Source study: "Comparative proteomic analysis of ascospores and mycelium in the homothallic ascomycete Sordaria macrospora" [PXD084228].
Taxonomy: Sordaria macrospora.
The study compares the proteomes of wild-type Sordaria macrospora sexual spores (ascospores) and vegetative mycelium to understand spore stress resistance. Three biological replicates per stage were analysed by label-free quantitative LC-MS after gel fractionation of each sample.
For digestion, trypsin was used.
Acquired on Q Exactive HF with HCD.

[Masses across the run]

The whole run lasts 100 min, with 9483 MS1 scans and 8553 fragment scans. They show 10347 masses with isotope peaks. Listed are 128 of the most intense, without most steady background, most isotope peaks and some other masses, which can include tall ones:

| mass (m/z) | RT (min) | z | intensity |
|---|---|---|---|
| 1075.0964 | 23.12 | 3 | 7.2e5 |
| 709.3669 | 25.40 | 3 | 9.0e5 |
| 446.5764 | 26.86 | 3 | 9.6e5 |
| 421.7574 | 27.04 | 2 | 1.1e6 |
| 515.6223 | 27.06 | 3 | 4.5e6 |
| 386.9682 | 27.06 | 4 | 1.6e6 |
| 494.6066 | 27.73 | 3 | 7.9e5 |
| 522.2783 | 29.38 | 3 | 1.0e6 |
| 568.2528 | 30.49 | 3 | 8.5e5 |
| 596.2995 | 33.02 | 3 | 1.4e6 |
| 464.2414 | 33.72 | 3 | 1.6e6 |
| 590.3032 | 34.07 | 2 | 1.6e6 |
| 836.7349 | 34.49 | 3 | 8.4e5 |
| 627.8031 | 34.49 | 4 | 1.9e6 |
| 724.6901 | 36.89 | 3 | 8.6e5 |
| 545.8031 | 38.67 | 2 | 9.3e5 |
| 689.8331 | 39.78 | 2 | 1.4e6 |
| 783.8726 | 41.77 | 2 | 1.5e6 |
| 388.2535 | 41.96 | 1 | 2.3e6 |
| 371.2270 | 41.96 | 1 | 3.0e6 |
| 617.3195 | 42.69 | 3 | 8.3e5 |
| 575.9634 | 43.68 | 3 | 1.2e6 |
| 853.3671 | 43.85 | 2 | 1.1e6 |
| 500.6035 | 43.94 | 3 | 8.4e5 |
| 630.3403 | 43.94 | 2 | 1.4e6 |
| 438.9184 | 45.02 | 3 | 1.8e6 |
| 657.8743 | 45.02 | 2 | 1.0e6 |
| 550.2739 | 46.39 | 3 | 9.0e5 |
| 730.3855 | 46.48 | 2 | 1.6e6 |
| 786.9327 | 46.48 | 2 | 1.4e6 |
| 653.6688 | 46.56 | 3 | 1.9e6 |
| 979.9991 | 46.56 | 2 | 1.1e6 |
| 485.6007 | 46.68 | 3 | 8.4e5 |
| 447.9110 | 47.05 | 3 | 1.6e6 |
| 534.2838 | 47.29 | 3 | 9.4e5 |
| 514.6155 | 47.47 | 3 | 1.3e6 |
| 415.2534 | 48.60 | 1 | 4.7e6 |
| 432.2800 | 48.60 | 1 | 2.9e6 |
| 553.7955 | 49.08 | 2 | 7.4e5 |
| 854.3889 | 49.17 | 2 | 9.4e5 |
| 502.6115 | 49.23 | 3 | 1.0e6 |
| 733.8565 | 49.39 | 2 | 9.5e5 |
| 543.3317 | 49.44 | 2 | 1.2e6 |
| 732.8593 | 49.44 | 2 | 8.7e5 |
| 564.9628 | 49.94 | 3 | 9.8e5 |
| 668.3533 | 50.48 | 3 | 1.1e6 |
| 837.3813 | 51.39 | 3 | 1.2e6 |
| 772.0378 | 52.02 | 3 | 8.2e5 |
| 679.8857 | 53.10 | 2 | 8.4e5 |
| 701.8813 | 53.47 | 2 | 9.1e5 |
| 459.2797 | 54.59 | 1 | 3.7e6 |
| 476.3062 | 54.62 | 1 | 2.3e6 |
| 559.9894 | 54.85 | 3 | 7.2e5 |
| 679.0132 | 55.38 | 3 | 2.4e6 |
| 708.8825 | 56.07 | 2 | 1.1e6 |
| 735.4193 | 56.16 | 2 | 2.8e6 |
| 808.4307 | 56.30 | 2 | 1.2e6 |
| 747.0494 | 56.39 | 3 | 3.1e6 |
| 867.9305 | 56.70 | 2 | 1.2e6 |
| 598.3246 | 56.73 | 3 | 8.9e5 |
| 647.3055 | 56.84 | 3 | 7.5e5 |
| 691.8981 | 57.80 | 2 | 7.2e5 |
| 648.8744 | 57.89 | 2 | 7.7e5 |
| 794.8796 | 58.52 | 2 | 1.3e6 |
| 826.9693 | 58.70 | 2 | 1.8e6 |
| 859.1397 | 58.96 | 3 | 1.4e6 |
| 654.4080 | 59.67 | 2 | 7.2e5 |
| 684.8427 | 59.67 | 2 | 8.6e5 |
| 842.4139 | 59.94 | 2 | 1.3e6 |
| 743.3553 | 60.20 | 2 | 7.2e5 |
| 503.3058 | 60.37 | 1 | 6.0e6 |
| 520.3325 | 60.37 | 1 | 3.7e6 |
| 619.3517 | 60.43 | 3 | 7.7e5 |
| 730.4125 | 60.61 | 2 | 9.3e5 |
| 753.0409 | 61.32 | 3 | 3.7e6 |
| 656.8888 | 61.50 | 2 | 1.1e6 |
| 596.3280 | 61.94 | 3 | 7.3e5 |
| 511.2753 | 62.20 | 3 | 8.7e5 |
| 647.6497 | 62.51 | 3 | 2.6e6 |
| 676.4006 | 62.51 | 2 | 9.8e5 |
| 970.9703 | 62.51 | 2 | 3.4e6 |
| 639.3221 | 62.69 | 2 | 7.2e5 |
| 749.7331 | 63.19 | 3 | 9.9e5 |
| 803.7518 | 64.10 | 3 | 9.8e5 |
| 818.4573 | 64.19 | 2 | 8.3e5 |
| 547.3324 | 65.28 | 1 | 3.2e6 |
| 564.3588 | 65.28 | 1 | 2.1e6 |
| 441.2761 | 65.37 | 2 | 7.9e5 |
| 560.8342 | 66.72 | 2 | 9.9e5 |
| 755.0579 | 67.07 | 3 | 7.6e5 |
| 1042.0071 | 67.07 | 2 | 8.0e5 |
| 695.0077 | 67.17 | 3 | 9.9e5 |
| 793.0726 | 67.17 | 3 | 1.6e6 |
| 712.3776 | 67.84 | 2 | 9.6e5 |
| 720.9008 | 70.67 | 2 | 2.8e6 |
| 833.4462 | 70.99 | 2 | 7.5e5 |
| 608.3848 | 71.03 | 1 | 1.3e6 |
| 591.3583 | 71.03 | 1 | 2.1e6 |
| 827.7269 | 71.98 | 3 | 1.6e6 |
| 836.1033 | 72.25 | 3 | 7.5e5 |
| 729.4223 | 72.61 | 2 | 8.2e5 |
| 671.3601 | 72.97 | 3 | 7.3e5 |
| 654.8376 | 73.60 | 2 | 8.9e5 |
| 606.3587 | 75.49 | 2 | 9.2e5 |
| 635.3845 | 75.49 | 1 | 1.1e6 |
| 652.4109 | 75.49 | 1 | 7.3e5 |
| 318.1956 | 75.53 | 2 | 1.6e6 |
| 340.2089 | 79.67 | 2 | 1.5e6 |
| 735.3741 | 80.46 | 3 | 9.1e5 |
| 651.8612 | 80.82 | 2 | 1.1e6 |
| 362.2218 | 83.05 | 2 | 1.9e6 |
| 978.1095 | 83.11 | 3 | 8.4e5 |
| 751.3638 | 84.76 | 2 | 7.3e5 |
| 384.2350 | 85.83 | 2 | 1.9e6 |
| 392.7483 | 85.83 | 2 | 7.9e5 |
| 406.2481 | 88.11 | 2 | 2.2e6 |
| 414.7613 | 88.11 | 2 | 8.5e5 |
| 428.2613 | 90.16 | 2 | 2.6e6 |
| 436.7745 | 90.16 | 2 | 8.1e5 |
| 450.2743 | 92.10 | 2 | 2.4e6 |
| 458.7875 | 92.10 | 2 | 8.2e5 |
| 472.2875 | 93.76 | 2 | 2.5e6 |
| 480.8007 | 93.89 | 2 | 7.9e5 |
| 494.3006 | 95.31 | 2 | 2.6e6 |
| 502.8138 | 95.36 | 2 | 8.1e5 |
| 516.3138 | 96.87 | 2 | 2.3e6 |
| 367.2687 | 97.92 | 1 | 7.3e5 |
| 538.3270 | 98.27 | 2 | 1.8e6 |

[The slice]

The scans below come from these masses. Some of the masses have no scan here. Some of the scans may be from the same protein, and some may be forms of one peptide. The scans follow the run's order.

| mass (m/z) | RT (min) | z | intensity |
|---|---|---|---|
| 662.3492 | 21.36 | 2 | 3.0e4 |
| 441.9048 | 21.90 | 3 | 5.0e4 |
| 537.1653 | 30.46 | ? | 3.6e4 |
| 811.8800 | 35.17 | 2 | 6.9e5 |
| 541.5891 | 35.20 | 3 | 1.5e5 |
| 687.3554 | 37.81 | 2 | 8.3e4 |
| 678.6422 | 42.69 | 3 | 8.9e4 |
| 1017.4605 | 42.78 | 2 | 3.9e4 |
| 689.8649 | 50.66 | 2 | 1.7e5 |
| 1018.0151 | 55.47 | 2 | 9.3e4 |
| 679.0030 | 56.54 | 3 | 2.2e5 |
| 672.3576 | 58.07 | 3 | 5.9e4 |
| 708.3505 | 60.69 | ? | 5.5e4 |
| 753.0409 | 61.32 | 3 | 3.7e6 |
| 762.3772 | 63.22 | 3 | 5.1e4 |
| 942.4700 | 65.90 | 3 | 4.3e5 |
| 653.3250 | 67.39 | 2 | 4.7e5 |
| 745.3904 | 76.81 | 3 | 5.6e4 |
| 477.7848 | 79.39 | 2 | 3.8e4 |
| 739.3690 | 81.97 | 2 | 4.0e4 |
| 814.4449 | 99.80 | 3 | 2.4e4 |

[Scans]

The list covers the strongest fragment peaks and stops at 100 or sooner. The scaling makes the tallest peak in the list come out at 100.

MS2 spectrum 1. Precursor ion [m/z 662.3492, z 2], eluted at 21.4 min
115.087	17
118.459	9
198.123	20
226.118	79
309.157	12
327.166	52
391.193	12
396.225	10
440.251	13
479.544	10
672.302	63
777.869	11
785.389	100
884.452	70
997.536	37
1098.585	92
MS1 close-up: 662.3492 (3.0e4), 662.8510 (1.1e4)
Ranking: {"PQTLVISGHSER": 0.99}
Fragment matches: 198.123: a2+; 226.118: b2+; 309.157: b3-H2O+; 327.166: b3+; 391.193: y3+; 440.251: b4+; 672.302: y6+; 785.389: y7+; 884.452: y8+; 997.536: y9+; 1098.585: y10+

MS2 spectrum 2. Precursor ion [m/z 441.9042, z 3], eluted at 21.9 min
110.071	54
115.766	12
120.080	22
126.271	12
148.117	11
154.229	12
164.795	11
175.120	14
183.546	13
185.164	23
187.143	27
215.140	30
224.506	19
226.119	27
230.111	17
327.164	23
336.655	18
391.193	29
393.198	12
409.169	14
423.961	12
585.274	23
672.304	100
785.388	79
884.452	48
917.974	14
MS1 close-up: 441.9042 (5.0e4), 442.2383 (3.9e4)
Same neutral mass as scan 1, at another charge. The peaks in common include scan 1's b2+, b3+, y3+, y6+, y7+ and y8+.
Ranking: {"PQTLVISGHSER": 0.99}
Fragment matches: 110.071: immonium H; 175.120: y1+; 187.143: TL-CO internal; 215.140: TL internal; 226.119: b2+; 230.111: QT internal; 327.164: b3+; 336.655: y6++; 391.193: y3+; 393.198: y7++; 585.274: y5+; 672.304: y6+; 785.388: y7+; 884.452: y8+

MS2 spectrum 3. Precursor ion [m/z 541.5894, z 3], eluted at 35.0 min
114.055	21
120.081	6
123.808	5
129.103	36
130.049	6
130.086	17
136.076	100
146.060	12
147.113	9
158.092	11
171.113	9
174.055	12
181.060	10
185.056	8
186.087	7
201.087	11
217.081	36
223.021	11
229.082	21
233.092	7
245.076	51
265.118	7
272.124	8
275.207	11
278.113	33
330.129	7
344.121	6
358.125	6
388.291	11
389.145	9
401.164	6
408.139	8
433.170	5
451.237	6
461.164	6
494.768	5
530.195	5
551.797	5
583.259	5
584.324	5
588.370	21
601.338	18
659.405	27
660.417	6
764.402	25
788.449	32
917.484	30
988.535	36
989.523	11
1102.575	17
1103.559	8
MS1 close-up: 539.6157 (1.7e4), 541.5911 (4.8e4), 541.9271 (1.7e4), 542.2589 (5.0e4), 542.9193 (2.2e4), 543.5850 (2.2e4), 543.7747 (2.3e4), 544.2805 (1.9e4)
Ranking: {"(ac)-ADEYNAEEAAELKK": 0.99}
Fragment matches: 114.055: b1+; 129.103: y1-H2O+; 130.086: y1-NH3+; 136.076: immonium Y; 147.113: y1+; 158.092: NA-CO internal; 186.087: NA internal; 201.087: a2+; 217.081: DE-CO internal; 229.082: b2+; 245.076: DE internal; 272.124: EAA internal; 275.207: y2+; 278.113: YN internal; 330.129: a3+; 358.125: b3+; 388.291: y3+; 401.164: AEEA internal; 408.139: DEY internal; 494.768: y9++; 551.797: y10++; 588.370: y5+; 659.405: y6+; 788.449: y7+; 917.484: y8+; 988.535: y9+; 1102.575: y10+

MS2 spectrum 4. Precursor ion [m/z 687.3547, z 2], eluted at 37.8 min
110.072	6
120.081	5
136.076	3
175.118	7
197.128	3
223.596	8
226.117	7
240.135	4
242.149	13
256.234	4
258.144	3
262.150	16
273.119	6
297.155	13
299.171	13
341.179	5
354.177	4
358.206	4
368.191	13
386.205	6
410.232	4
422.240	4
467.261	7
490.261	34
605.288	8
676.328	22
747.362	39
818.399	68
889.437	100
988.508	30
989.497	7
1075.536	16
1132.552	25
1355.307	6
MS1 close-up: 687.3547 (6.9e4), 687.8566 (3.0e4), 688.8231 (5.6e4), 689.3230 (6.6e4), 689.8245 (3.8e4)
Ranking: {"GALGSVAAAADVESR": 0.99}
Fragment matches: 175.118: y1+; 240.135: LGS-H2O internal; 242.149: b3+; 258.144: LGS internal; 262.150: y2+; 299.171: b4+; 358.206: a5+; 368.191: b5-H2O+; 386.205: b5+; 467.261: b6-H2O+; 490.261: y4+; 605.288: y5+; 676.328: y6+; 747.362: y7+; 818.399: y8+; 889.437: y9+; 988.508: y10+; 1075.536: y11+; 1132.552: y12+

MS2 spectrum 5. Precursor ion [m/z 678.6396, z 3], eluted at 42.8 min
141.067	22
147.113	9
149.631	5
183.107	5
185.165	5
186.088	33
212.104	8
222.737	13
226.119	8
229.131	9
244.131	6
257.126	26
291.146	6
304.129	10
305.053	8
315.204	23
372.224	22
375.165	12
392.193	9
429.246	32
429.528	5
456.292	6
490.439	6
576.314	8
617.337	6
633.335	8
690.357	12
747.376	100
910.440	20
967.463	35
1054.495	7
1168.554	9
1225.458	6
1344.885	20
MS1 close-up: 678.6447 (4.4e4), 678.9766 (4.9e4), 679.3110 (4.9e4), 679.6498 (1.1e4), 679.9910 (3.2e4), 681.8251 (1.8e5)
Ranking: {"GGAAYGGGFQNSGYGGGFGGPAK": 0.99}
Fragment matches: 147.113: y1+; 186.088: b3+; 212.104: GGP internal; 226.119: GPA internal; 229.131: a4+; 257.126: b4+; 315.204: y3+; 372.224: y4+; 429.246: y5+; 576.314: y6+; 633.335: y7+; 690.357: y8+; 747.376: y9+; 910.440: y10+; 967.463: y11+; 1054.495: y12+

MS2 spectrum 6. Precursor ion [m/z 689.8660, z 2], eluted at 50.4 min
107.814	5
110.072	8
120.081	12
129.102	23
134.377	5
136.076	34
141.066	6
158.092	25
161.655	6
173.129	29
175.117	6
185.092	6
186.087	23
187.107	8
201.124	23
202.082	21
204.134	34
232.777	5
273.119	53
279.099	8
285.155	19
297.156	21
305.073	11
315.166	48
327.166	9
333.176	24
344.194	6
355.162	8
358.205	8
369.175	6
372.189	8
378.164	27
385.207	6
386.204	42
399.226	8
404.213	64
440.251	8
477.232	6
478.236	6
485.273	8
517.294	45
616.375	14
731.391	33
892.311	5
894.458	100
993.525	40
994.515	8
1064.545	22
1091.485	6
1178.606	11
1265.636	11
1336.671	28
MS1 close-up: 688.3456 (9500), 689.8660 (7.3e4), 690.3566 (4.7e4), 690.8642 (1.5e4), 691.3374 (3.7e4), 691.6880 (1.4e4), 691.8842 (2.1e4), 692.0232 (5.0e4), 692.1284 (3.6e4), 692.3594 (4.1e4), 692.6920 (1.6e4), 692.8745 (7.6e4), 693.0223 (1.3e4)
Ranking: {"ISNAVYDVIAEGK": 0.99}
Fragment matches: 129.102: y1-H2O+; 136.076: immonium Y; 158.092: NA-CO internal; 173.129: a2+; 186.087: NA internal; 187.107: y2-NH3+; 201.124: b2+; 202.082: SN internal; 204.134: y2+; 273.119: SNA internal; 279.099: YD internal; 285.155: NAV internal; 297.156: b3-H2O+; 315.166: b3+; 333.176: y3+; 369.175: b4-NH3+; 372.189: SNAV internal; 378.164: VYD internal; 386.204: b4+; 399.226: DVIA internal; 404.213: y4+; 477.232: VYDV internal; 485.273: b5+; 517.294: y5+; 731.391: y7+; 894.458: y8+; 993.525: y9+; 1178.606: y11+; 1265.636: y12+

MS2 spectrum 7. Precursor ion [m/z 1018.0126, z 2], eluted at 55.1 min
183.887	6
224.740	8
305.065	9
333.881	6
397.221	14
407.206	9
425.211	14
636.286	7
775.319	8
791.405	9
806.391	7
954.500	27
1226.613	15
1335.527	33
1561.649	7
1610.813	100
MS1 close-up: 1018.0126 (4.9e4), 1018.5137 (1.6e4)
Ranking: {"SLSHPSSLGSQPTFSSLFR": 0.60, "another sequence or form": 0.40}
Fragment matches: 397.221: a4+; 407.206: b4-H2O+; 425.211: b4+; 791.405: b8-H2O+; 954.500: y8+; 1226.613: y11+; 1610.813: y15+

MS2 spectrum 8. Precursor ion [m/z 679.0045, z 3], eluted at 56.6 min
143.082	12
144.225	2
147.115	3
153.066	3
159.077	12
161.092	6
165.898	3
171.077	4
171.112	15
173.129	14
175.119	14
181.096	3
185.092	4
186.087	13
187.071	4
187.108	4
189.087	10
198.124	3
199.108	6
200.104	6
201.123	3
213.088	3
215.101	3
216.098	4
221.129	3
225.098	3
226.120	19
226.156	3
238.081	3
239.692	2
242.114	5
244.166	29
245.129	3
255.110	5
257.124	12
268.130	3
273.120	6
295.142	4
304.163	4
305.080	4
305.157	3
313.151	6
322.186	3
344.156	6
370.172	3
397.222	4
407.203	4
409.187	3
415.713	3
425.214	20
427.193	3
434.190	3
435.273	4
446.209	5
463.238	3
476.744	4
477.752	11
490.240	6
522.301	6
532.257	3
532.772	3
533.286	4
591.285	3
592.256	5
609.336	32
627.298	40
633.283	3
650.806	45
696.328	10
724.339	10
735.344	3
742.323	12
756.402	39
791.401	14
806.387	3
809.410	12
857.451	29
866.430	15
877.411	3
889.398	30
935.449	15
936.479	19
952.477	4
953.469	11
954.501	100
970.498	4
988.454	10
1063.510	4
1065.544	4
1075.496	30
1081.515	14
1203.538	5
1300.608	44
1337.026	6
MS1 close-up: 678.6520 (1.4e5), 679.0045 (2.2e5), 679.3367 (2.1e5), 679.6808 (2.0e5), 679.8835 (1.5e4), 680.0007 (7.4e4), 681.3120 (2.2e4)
Ranking: {"SLSHPSSLGSQPTFSSLFR": 0.90}
Fragment matches: 171.112: LG internal; 173.129: a2+; 175.119: y1+; 181.096: PT-H2O internal; 185.092: PS internal; 198.124: QP-CO internal; 199.108: PT internal; 201.123: b2+; 216.098: SQ internal; 225.098: SH internal; 226.120: QP internal; 255.110: GSQ-H2O internal; 273.120: GSQ internal; 295.142: SQP-H2O internal; 305.157: b6++; 313.151: SQP internal; 322.186: y2+; 370.172: GSQP internal; 407.203: b4-H2O+; 425.214: b4+; 435.273: y3+; 477.752: y8++; 522.301: y4+; 532.257: b11-H2O++; 532.772: y9-H2O++; 591.285: b6-H2O+; 609.336: y5+; 696.328: b7+; 756.402: y6+; 791.401: b8-H2O+; 809.410: b8+; 857.451: y7+; 866.430: b9+; 935.449: b10-H2O+; 936.479: y8-H2O+; 953.469: b10+; 954.501: y8+; 1063.510: b11-H2O+; 1065.544: y9-NH3+; 1081.515: b11+

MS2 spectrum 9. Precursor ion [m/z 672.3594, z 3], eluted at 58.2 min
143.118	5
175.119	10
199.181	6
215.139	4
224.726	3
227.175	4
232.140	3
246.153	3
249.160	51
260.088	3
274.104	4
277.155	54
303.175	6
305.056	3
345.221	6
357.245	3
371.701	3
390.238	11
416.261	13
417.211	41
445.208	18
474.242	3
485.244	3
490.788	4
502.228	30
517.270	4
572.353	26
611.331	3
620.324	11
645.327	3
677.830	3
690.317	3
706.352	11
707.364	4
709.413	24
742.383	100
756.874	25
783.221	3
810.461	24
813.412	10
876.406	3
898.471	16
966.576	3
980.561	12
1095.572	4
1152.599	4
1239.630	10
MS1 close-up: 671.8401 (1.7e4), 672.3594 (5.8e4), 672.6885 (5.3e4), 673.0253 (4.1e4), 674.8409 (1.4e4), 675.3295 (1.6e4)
Ranking: {"IYIITGDSGDGLTHGVLAGR": 0.99}
Fragment matches: 175.119: y1+; 199.181: II-CO internal; 215.139: IT internal; 227.175: II internal; 232.140: y2+; 249.160: a2+; 260.088: GDS internal; 274.104: TGD internal; 277.155: b2+; 303.175: y3+; 390.238: b3+; 416.261: y4+; 490.788: y10++; 572.353: y6+; 611.331: y13-H2O++; 620.324: y13++; 677.830: y14++; 706.352: y15++; 709.413: y7+; 756.874: y16++; 810.461: y8+; 813.412: y17++; 980.561: y10+; 1095.572: y11+; 1152.599: y12+; 1239.630: y13+

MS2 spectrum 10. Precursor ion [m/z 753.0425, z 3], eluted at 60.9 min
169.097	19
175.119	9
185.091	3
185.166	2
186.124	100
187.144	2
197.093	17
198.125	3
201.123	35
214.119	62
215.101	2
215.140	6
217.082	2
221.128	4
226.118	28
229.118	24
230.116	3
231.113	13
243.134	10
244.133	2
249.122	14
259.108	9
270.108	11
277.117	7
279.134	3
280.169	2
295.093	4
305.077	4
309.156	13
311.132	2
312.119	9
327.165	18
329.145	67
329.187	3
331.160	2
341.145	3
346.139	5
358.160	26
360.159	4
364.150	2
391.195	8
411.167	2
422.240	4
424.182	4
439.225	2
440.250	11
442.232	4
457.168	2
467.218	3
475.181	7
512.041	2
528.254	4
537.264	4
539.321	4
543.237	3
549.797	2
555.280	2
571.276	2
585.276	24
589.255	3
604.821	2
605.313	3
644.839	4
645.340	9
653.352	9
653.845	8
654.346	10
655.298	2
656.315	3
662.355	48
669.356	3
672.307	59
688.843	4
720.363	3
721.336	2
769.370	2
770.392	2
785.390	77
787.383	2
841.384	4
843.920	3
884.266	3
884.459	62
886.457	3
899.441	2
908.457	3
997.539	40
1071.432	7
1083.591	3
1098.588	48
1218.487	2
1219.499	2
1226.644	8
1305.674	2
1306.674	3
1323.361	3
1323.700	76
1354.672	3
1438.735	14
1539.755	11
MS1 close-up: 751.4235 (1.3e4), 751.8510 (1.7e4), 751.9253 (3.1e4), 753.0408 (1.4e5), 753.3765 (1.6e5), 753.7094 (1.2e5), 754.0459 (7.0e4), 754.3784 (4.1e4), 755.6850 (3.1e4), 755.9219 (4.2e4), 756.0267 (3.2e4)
Relative to scan 2, the neutral mass is about 933.41 Da heavier. Shared peaks include that scan's y1+, y3+, y5+, y6+, y7+ and y8+.
Ranking: {"NVDIEFTDPQTLVISGHSER": 0.99}
Fragment matches: 175.119: y1+; 186.124: a2+; 187.144: TL-CO internal; 197.093: b2-NH3+; 198.125: PQ-CO internal; 201.123: IS internal; 214.119: b2+; 215.101: VD internal; 215.140: TL internal; 217.082: TD internal; 221.128: FT-CO internal; 226.118: PQ internal; 229.118: DI internal; 230.116: QT internal; 231.113: FT-H2O internal; 243.134: IE internal; 249.122: FT internal; 259.108: EF-H2O internal; 277.117: EF internal; 309.156: PQT-H2O internal; 311.132: b3-H2O+; 312.119: b3-NH3+; 327.165: PQT internal; 329.145: b3+; 341.145: DPQ internal; 346.139: FTD-H2O internal; 358.160: DIE internal; 364.150: FTD internal; 391.195: y3+; 440.250: PQTL internal; 442.232: b4+; 528.254: y4+; 539.321: PQTLV internal; 549.797: y10++; 571.276: b5+; 585.276: y5+; 604.821: y11-H2O++; 605.313: y11-NH3++; 653.352: y12-H2O++; 653.845: y12-NH3++; 654.346: y12-NH3++ isotope; 662.355: y12++; 672.307: y6+; 770.392: y14++; 785.390: y7+; 843.920: y15++; 884.459: y8+; 899.441: y16-H2O++; 908.457: y16++; 997.539: y9+; 1098.588: y10+; 1226.644: y11+; 1305.674: y12-H2O+; 1306.674: y12-NH3+; 1323.700: y12+; 1438.735: y13+; 1539.755: y14+

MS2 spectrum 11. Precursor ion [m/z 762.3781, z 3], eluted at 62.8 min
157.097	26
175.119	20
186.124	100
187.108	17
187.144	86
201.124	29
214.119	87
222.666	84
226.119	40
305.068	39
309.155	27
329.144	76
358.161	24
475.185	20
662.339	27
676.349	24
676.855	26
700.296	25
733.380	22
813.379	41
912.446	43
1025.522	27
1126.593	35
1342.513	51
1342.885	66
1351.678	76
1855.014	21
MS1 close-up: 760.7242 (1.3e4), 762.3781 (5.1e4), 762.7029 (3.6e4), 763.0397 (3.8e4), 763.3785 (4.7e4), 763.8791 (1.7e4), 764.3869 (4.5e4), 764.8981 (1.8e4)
Ranking: {"NVDIEFTDPQTLVIS(fo)GHSER": 0.20, "NVDIEFTDPQTLVISGHS(fo)ER": 0.20, "another sequence or form": 0.60}
Same sequence; the site is what is uncertain.
Fragment matches (top candidate): 175.119: y1+; 186.124: a2+; 214.119: b2+; 226.119: PQ internal; 329.144: b3+; 358.161: DIE internal; 676.349: y12++; 676.855: y12++ isotope; 700.296: y6+; 813.379: y7+; 912.446: y8+; 1025.522: y9+; 1126.593: y10+; 1351.678: y12+

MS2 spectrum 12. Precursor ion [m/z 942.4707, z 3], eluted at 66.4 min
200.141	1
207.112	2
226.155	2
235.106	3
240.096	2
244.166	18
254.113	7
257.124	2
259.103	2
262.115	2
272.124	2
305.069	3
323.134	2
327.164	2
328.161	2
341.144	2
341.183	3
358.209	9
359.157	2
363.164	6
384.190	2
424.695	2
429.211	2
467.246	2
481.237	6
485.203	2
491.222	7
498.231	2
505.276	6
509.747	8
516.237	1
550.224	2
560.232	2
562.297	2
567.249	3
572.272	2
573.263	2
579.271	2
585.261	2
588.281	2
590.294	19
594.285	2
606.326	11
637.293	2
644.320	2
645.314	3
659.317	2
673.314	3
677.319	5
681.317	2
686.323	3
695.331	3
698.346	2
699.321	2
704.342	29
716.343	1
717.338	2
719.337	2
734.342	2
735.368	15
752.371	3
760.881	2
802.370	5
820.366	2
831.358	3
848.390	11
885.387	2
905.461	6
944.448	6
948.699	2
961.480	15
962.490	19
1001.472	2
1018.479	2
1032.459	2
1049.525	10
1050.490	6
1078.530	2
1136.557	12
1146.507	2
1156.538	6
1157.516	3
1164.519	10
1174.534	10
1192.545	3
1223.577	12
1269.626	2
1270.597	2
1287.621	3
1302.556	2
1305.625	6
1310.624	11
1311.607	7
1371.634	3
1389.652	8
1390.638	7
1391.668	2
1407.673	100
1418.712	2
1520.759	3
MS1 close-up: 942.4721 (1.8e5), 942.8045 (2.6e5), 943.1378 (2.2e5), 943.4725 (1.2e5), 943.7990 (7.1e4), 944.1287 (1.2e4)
Ranking: {"YAQQVSGNIGSSLIPSSSSGGIETFNPK": 0.99}
Fragment matches: 207.112: a2+; 226.155: y2-H2O+; 235.106: b2+; 244.166: y2+; 254.113: PSS-H2O internal; 257.124: QQ internal; 259.103: SGN internal; 272.124: PSS internal; 328.161: AQQ internal; 341.183: y3-NH3+; 358.209: y3+; 359.157: PSSS internal; 363.164: b3+; 491.222: b4+; 505.276: y4+; 562.297: a5+; 572.272: b5-H2O+; 573.263: b5-NH3+; 590.294: b5+; 606.326: y5+; 659.317: b6-H2O+; 677.319: b6+; 695.331: y14-H2O++; 704.342: y14++; 716.343: b7-H2O+; 734.342: b7+; 735.368: y6+; 752.371: y15-NH3++; 760.881: y15++; 831.358: b8-NH3+; 848.390: b8+; 905.461: y8+; 944.448: b9-NH3+; 961.480: b9+; 962.490: y9+; 1001.472: b10-NH3+; 1018.479: b10+; 1049.525: y10+; 1136.557: y11+; 1174.534: b12-H2O+; 1192.545: b12+; 1223.577: y12+; 1287.621: b13-H2O+; 1305.625: b13+; 1310.624: y13+; 1389.652: y14-H2O+; 1390.638: y14-NH3+; 1407.673: y14+; 1418.712: b14+; 1520.759: y15+

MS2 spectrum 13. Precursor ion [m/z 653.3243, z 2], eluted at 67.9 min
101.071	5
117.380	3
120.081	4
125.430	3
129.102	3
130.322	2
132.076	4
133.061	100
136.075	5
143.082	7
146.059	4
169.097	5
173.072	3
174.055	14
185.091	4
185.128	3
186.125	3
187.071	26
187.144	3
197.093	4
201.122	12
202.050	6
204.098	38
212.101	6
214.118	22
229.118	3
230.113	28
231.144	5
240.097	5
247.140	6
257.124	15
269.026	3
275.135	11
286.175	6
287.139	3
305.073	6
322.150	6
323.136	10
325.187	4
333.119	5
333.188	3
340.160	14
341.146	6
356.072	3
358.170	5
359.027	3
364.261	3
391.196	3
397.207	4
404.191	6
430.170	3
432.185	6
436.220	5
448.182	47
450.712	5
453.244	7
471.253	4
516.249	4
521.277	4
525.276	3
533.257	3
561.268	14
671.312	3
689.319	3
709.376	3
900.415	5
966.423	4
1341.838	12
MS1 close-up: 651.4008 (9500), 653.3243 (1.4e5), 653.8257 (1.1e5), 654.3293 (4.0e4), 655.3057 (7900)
Ranking: unassigned

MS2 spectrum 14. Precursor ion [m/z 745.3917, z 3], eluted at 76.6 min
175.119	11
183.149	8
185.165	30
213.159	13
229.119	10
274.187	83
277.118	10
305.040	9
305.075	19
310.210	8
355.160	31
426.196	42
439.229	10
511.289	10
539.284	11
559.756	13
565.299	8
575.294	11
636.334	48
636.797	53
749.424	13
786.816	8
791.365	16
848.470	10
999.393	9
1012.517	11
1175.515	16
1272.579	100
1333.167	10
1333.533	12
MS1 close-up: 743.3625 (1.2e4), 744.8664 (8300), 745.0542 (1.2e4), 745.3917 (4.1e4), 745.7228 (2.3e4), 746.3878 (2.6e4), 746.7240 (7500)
Ranking: {"VIPLPAGEAIPGPTESEWDVR with an M+1 precursor": 0.90}
Fragment matches: 175.119: y1+; 185.165: a2+; 213.159: b2+; 274.187: y2+; 310.210: b3+; 355.160: PAGE internal; 426.196: PAGEA internal; 539.284: PAGEAI internal; 559.756: y9++; 565.299: PLPAGE internal; 575.294: y4+; 636.797: y11++; 791.365: y6+; 1175.515: y10+; 1272.579: y11+

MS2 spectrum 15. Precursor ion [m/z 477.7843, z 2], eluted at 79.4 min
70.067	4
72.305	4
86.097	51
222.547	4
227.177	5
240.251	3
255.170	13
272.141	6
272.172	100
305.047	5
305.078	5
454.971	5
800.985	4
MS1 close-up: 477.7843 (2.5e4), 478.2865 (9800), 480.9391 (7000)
Ranking: none found

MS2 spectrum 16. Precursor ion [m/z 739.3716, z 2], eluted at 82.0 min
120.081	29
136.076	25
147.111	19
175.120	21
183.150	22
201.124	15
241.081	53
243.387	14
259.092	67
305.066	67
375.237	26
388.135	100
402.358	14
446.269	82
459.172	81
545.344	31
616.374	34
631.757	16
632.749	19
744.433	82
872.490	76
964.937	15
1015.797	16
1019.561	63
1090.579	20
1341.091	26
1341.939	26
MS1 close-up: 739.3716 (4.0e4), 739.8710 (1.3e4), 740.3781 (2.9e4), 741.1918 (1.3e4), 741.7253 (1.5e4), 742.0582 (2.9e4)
Ranking: {"(fo)-TEEAFQQAVASLR": 0.90}
Fragment matches: 120.081: immonium F; 175.120: y1+; 201.124: SL internal; 241.081: b2-H2O+; 259.092: b2+; 375.237: y3+; 388.135: b3+; 446.269: y4+; 459.172: b4+; 545.344: y5+; 616.374: y6+; 744.433: y7+; 872.490: y8+; 1019.561: y9+; 1090.579: y10+

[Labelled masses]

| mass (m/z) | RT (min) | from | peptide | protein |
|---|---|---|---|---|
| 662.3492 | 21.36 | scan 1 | PQTLVISGHSER | SHSP domain-containing protein (A0A8S8ZPG0) |
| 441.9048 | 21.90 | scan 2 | PQTLVISGHSER | SHSP domain-containing protein (A0A8S8ZPG0) |
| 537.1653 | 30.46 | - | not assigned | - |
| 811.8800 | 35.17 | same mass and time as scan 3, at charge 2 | (ac)-ADEYNAEEAAELKK | 40S ribosomal protein S15 (A0A8S9A7A4) |
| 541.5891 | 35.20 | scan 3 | (ac)-ADEYNAEEAAELKK | 40S ribosomal protein S15 (A0A8S9A7A4) |
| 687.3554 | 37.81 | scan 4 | GALGSVAAAADVESR | Eukaryotic translation initiation factor 3 subunit F (A0A8S9A052) |
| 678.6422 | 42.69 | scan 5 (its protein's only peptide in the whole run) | GGAAYGGGFQNSGYGGGFGGPAK | CCHC-type domain-containing protein (A0A8S8ZZ80) (rests on one peptide) |
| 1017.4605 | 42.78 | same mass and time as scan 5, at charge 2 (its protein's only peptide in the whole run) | GGAAYGGGFQNSGYGGGFGGPAK | CCHC-type domain-containing protein (A0A8S8ZZ80) (rests on one peptide) |
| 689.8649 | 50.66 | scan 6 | ISNAVYDVIAEGK | Isocitrate dehydrogenase [NAD] subunit 1, mitochondrial (A0A8S8ZN47) |
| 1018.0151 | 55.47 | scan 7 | SLSHPSSLGSQPTFSSLFR (uncertain) | SHSP domain-containing protein (A0A8S8ZPG0), if the peptide is right |
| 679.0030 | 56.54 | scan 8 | SLSHPSSLGSQPTFSSLFR | SHSP domain-containing protein (A0A8S8ZPG0) |
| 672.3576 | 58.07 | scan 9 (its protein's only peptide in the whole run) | IYIITGDSGDGLTHGVLAGR | Rieske domain-containing protein (A0A8S8ZZE5) (rests on one peptide) |
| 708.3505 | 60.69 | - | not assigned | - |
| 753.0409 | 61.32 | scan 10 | NVDIEFTDPQTLVISGHSER | SHSP domain-containing protein (A0A8S8ZPG0) |
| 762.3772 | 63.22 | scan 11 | NVDIEFTDPQTLVIS(fo)GHSER (only a guess) | SHSP domain-containing protein (A0A8S8ZPG0), if the peptide is right |
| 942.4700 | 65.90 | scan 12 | YAQQVSGNIGSSLIPSSSSGGIETFNPK | SHSP domain-containing protein (A0A8S8ZPG0) |
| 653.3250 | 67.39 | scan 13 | not assigned | - |
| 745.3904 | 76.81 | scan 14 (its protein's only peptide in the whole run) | VIPLPAGEAIPGPTESEWDVR with an M+1 precursor | Uncharacterized protein (A0A8S8ZKL8) (rests on one peptide) |
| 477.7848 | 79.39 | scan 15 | not assigned | - |
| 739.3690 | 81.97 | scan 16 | (fo)-TEEAFQQAVASLR | Isocitrate dehydrogenase [NAD] subunit 1, mitochondrial (A0A8S8ZN47) |
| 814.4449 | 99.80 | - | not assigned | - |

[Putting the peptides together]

- Scans 1, 2, 8, 10 and 12: 4 peptides of SHSP domain-containing protein (SMACR_09240, A0A8S8ZPG0). These scans cover residues 8-26, 34-61 and 84-103 of its 208 residues. Scans 7 and 11 may belong here too.
- Scans 6 and 16: 2 peptides of Isocitrate dehydrogenase [NAD] subunit 1, mitochondrial (SMACR_01458, A0A8S8ZN47). These scans cover residues 95-107 and 346-358 of its 385 residues.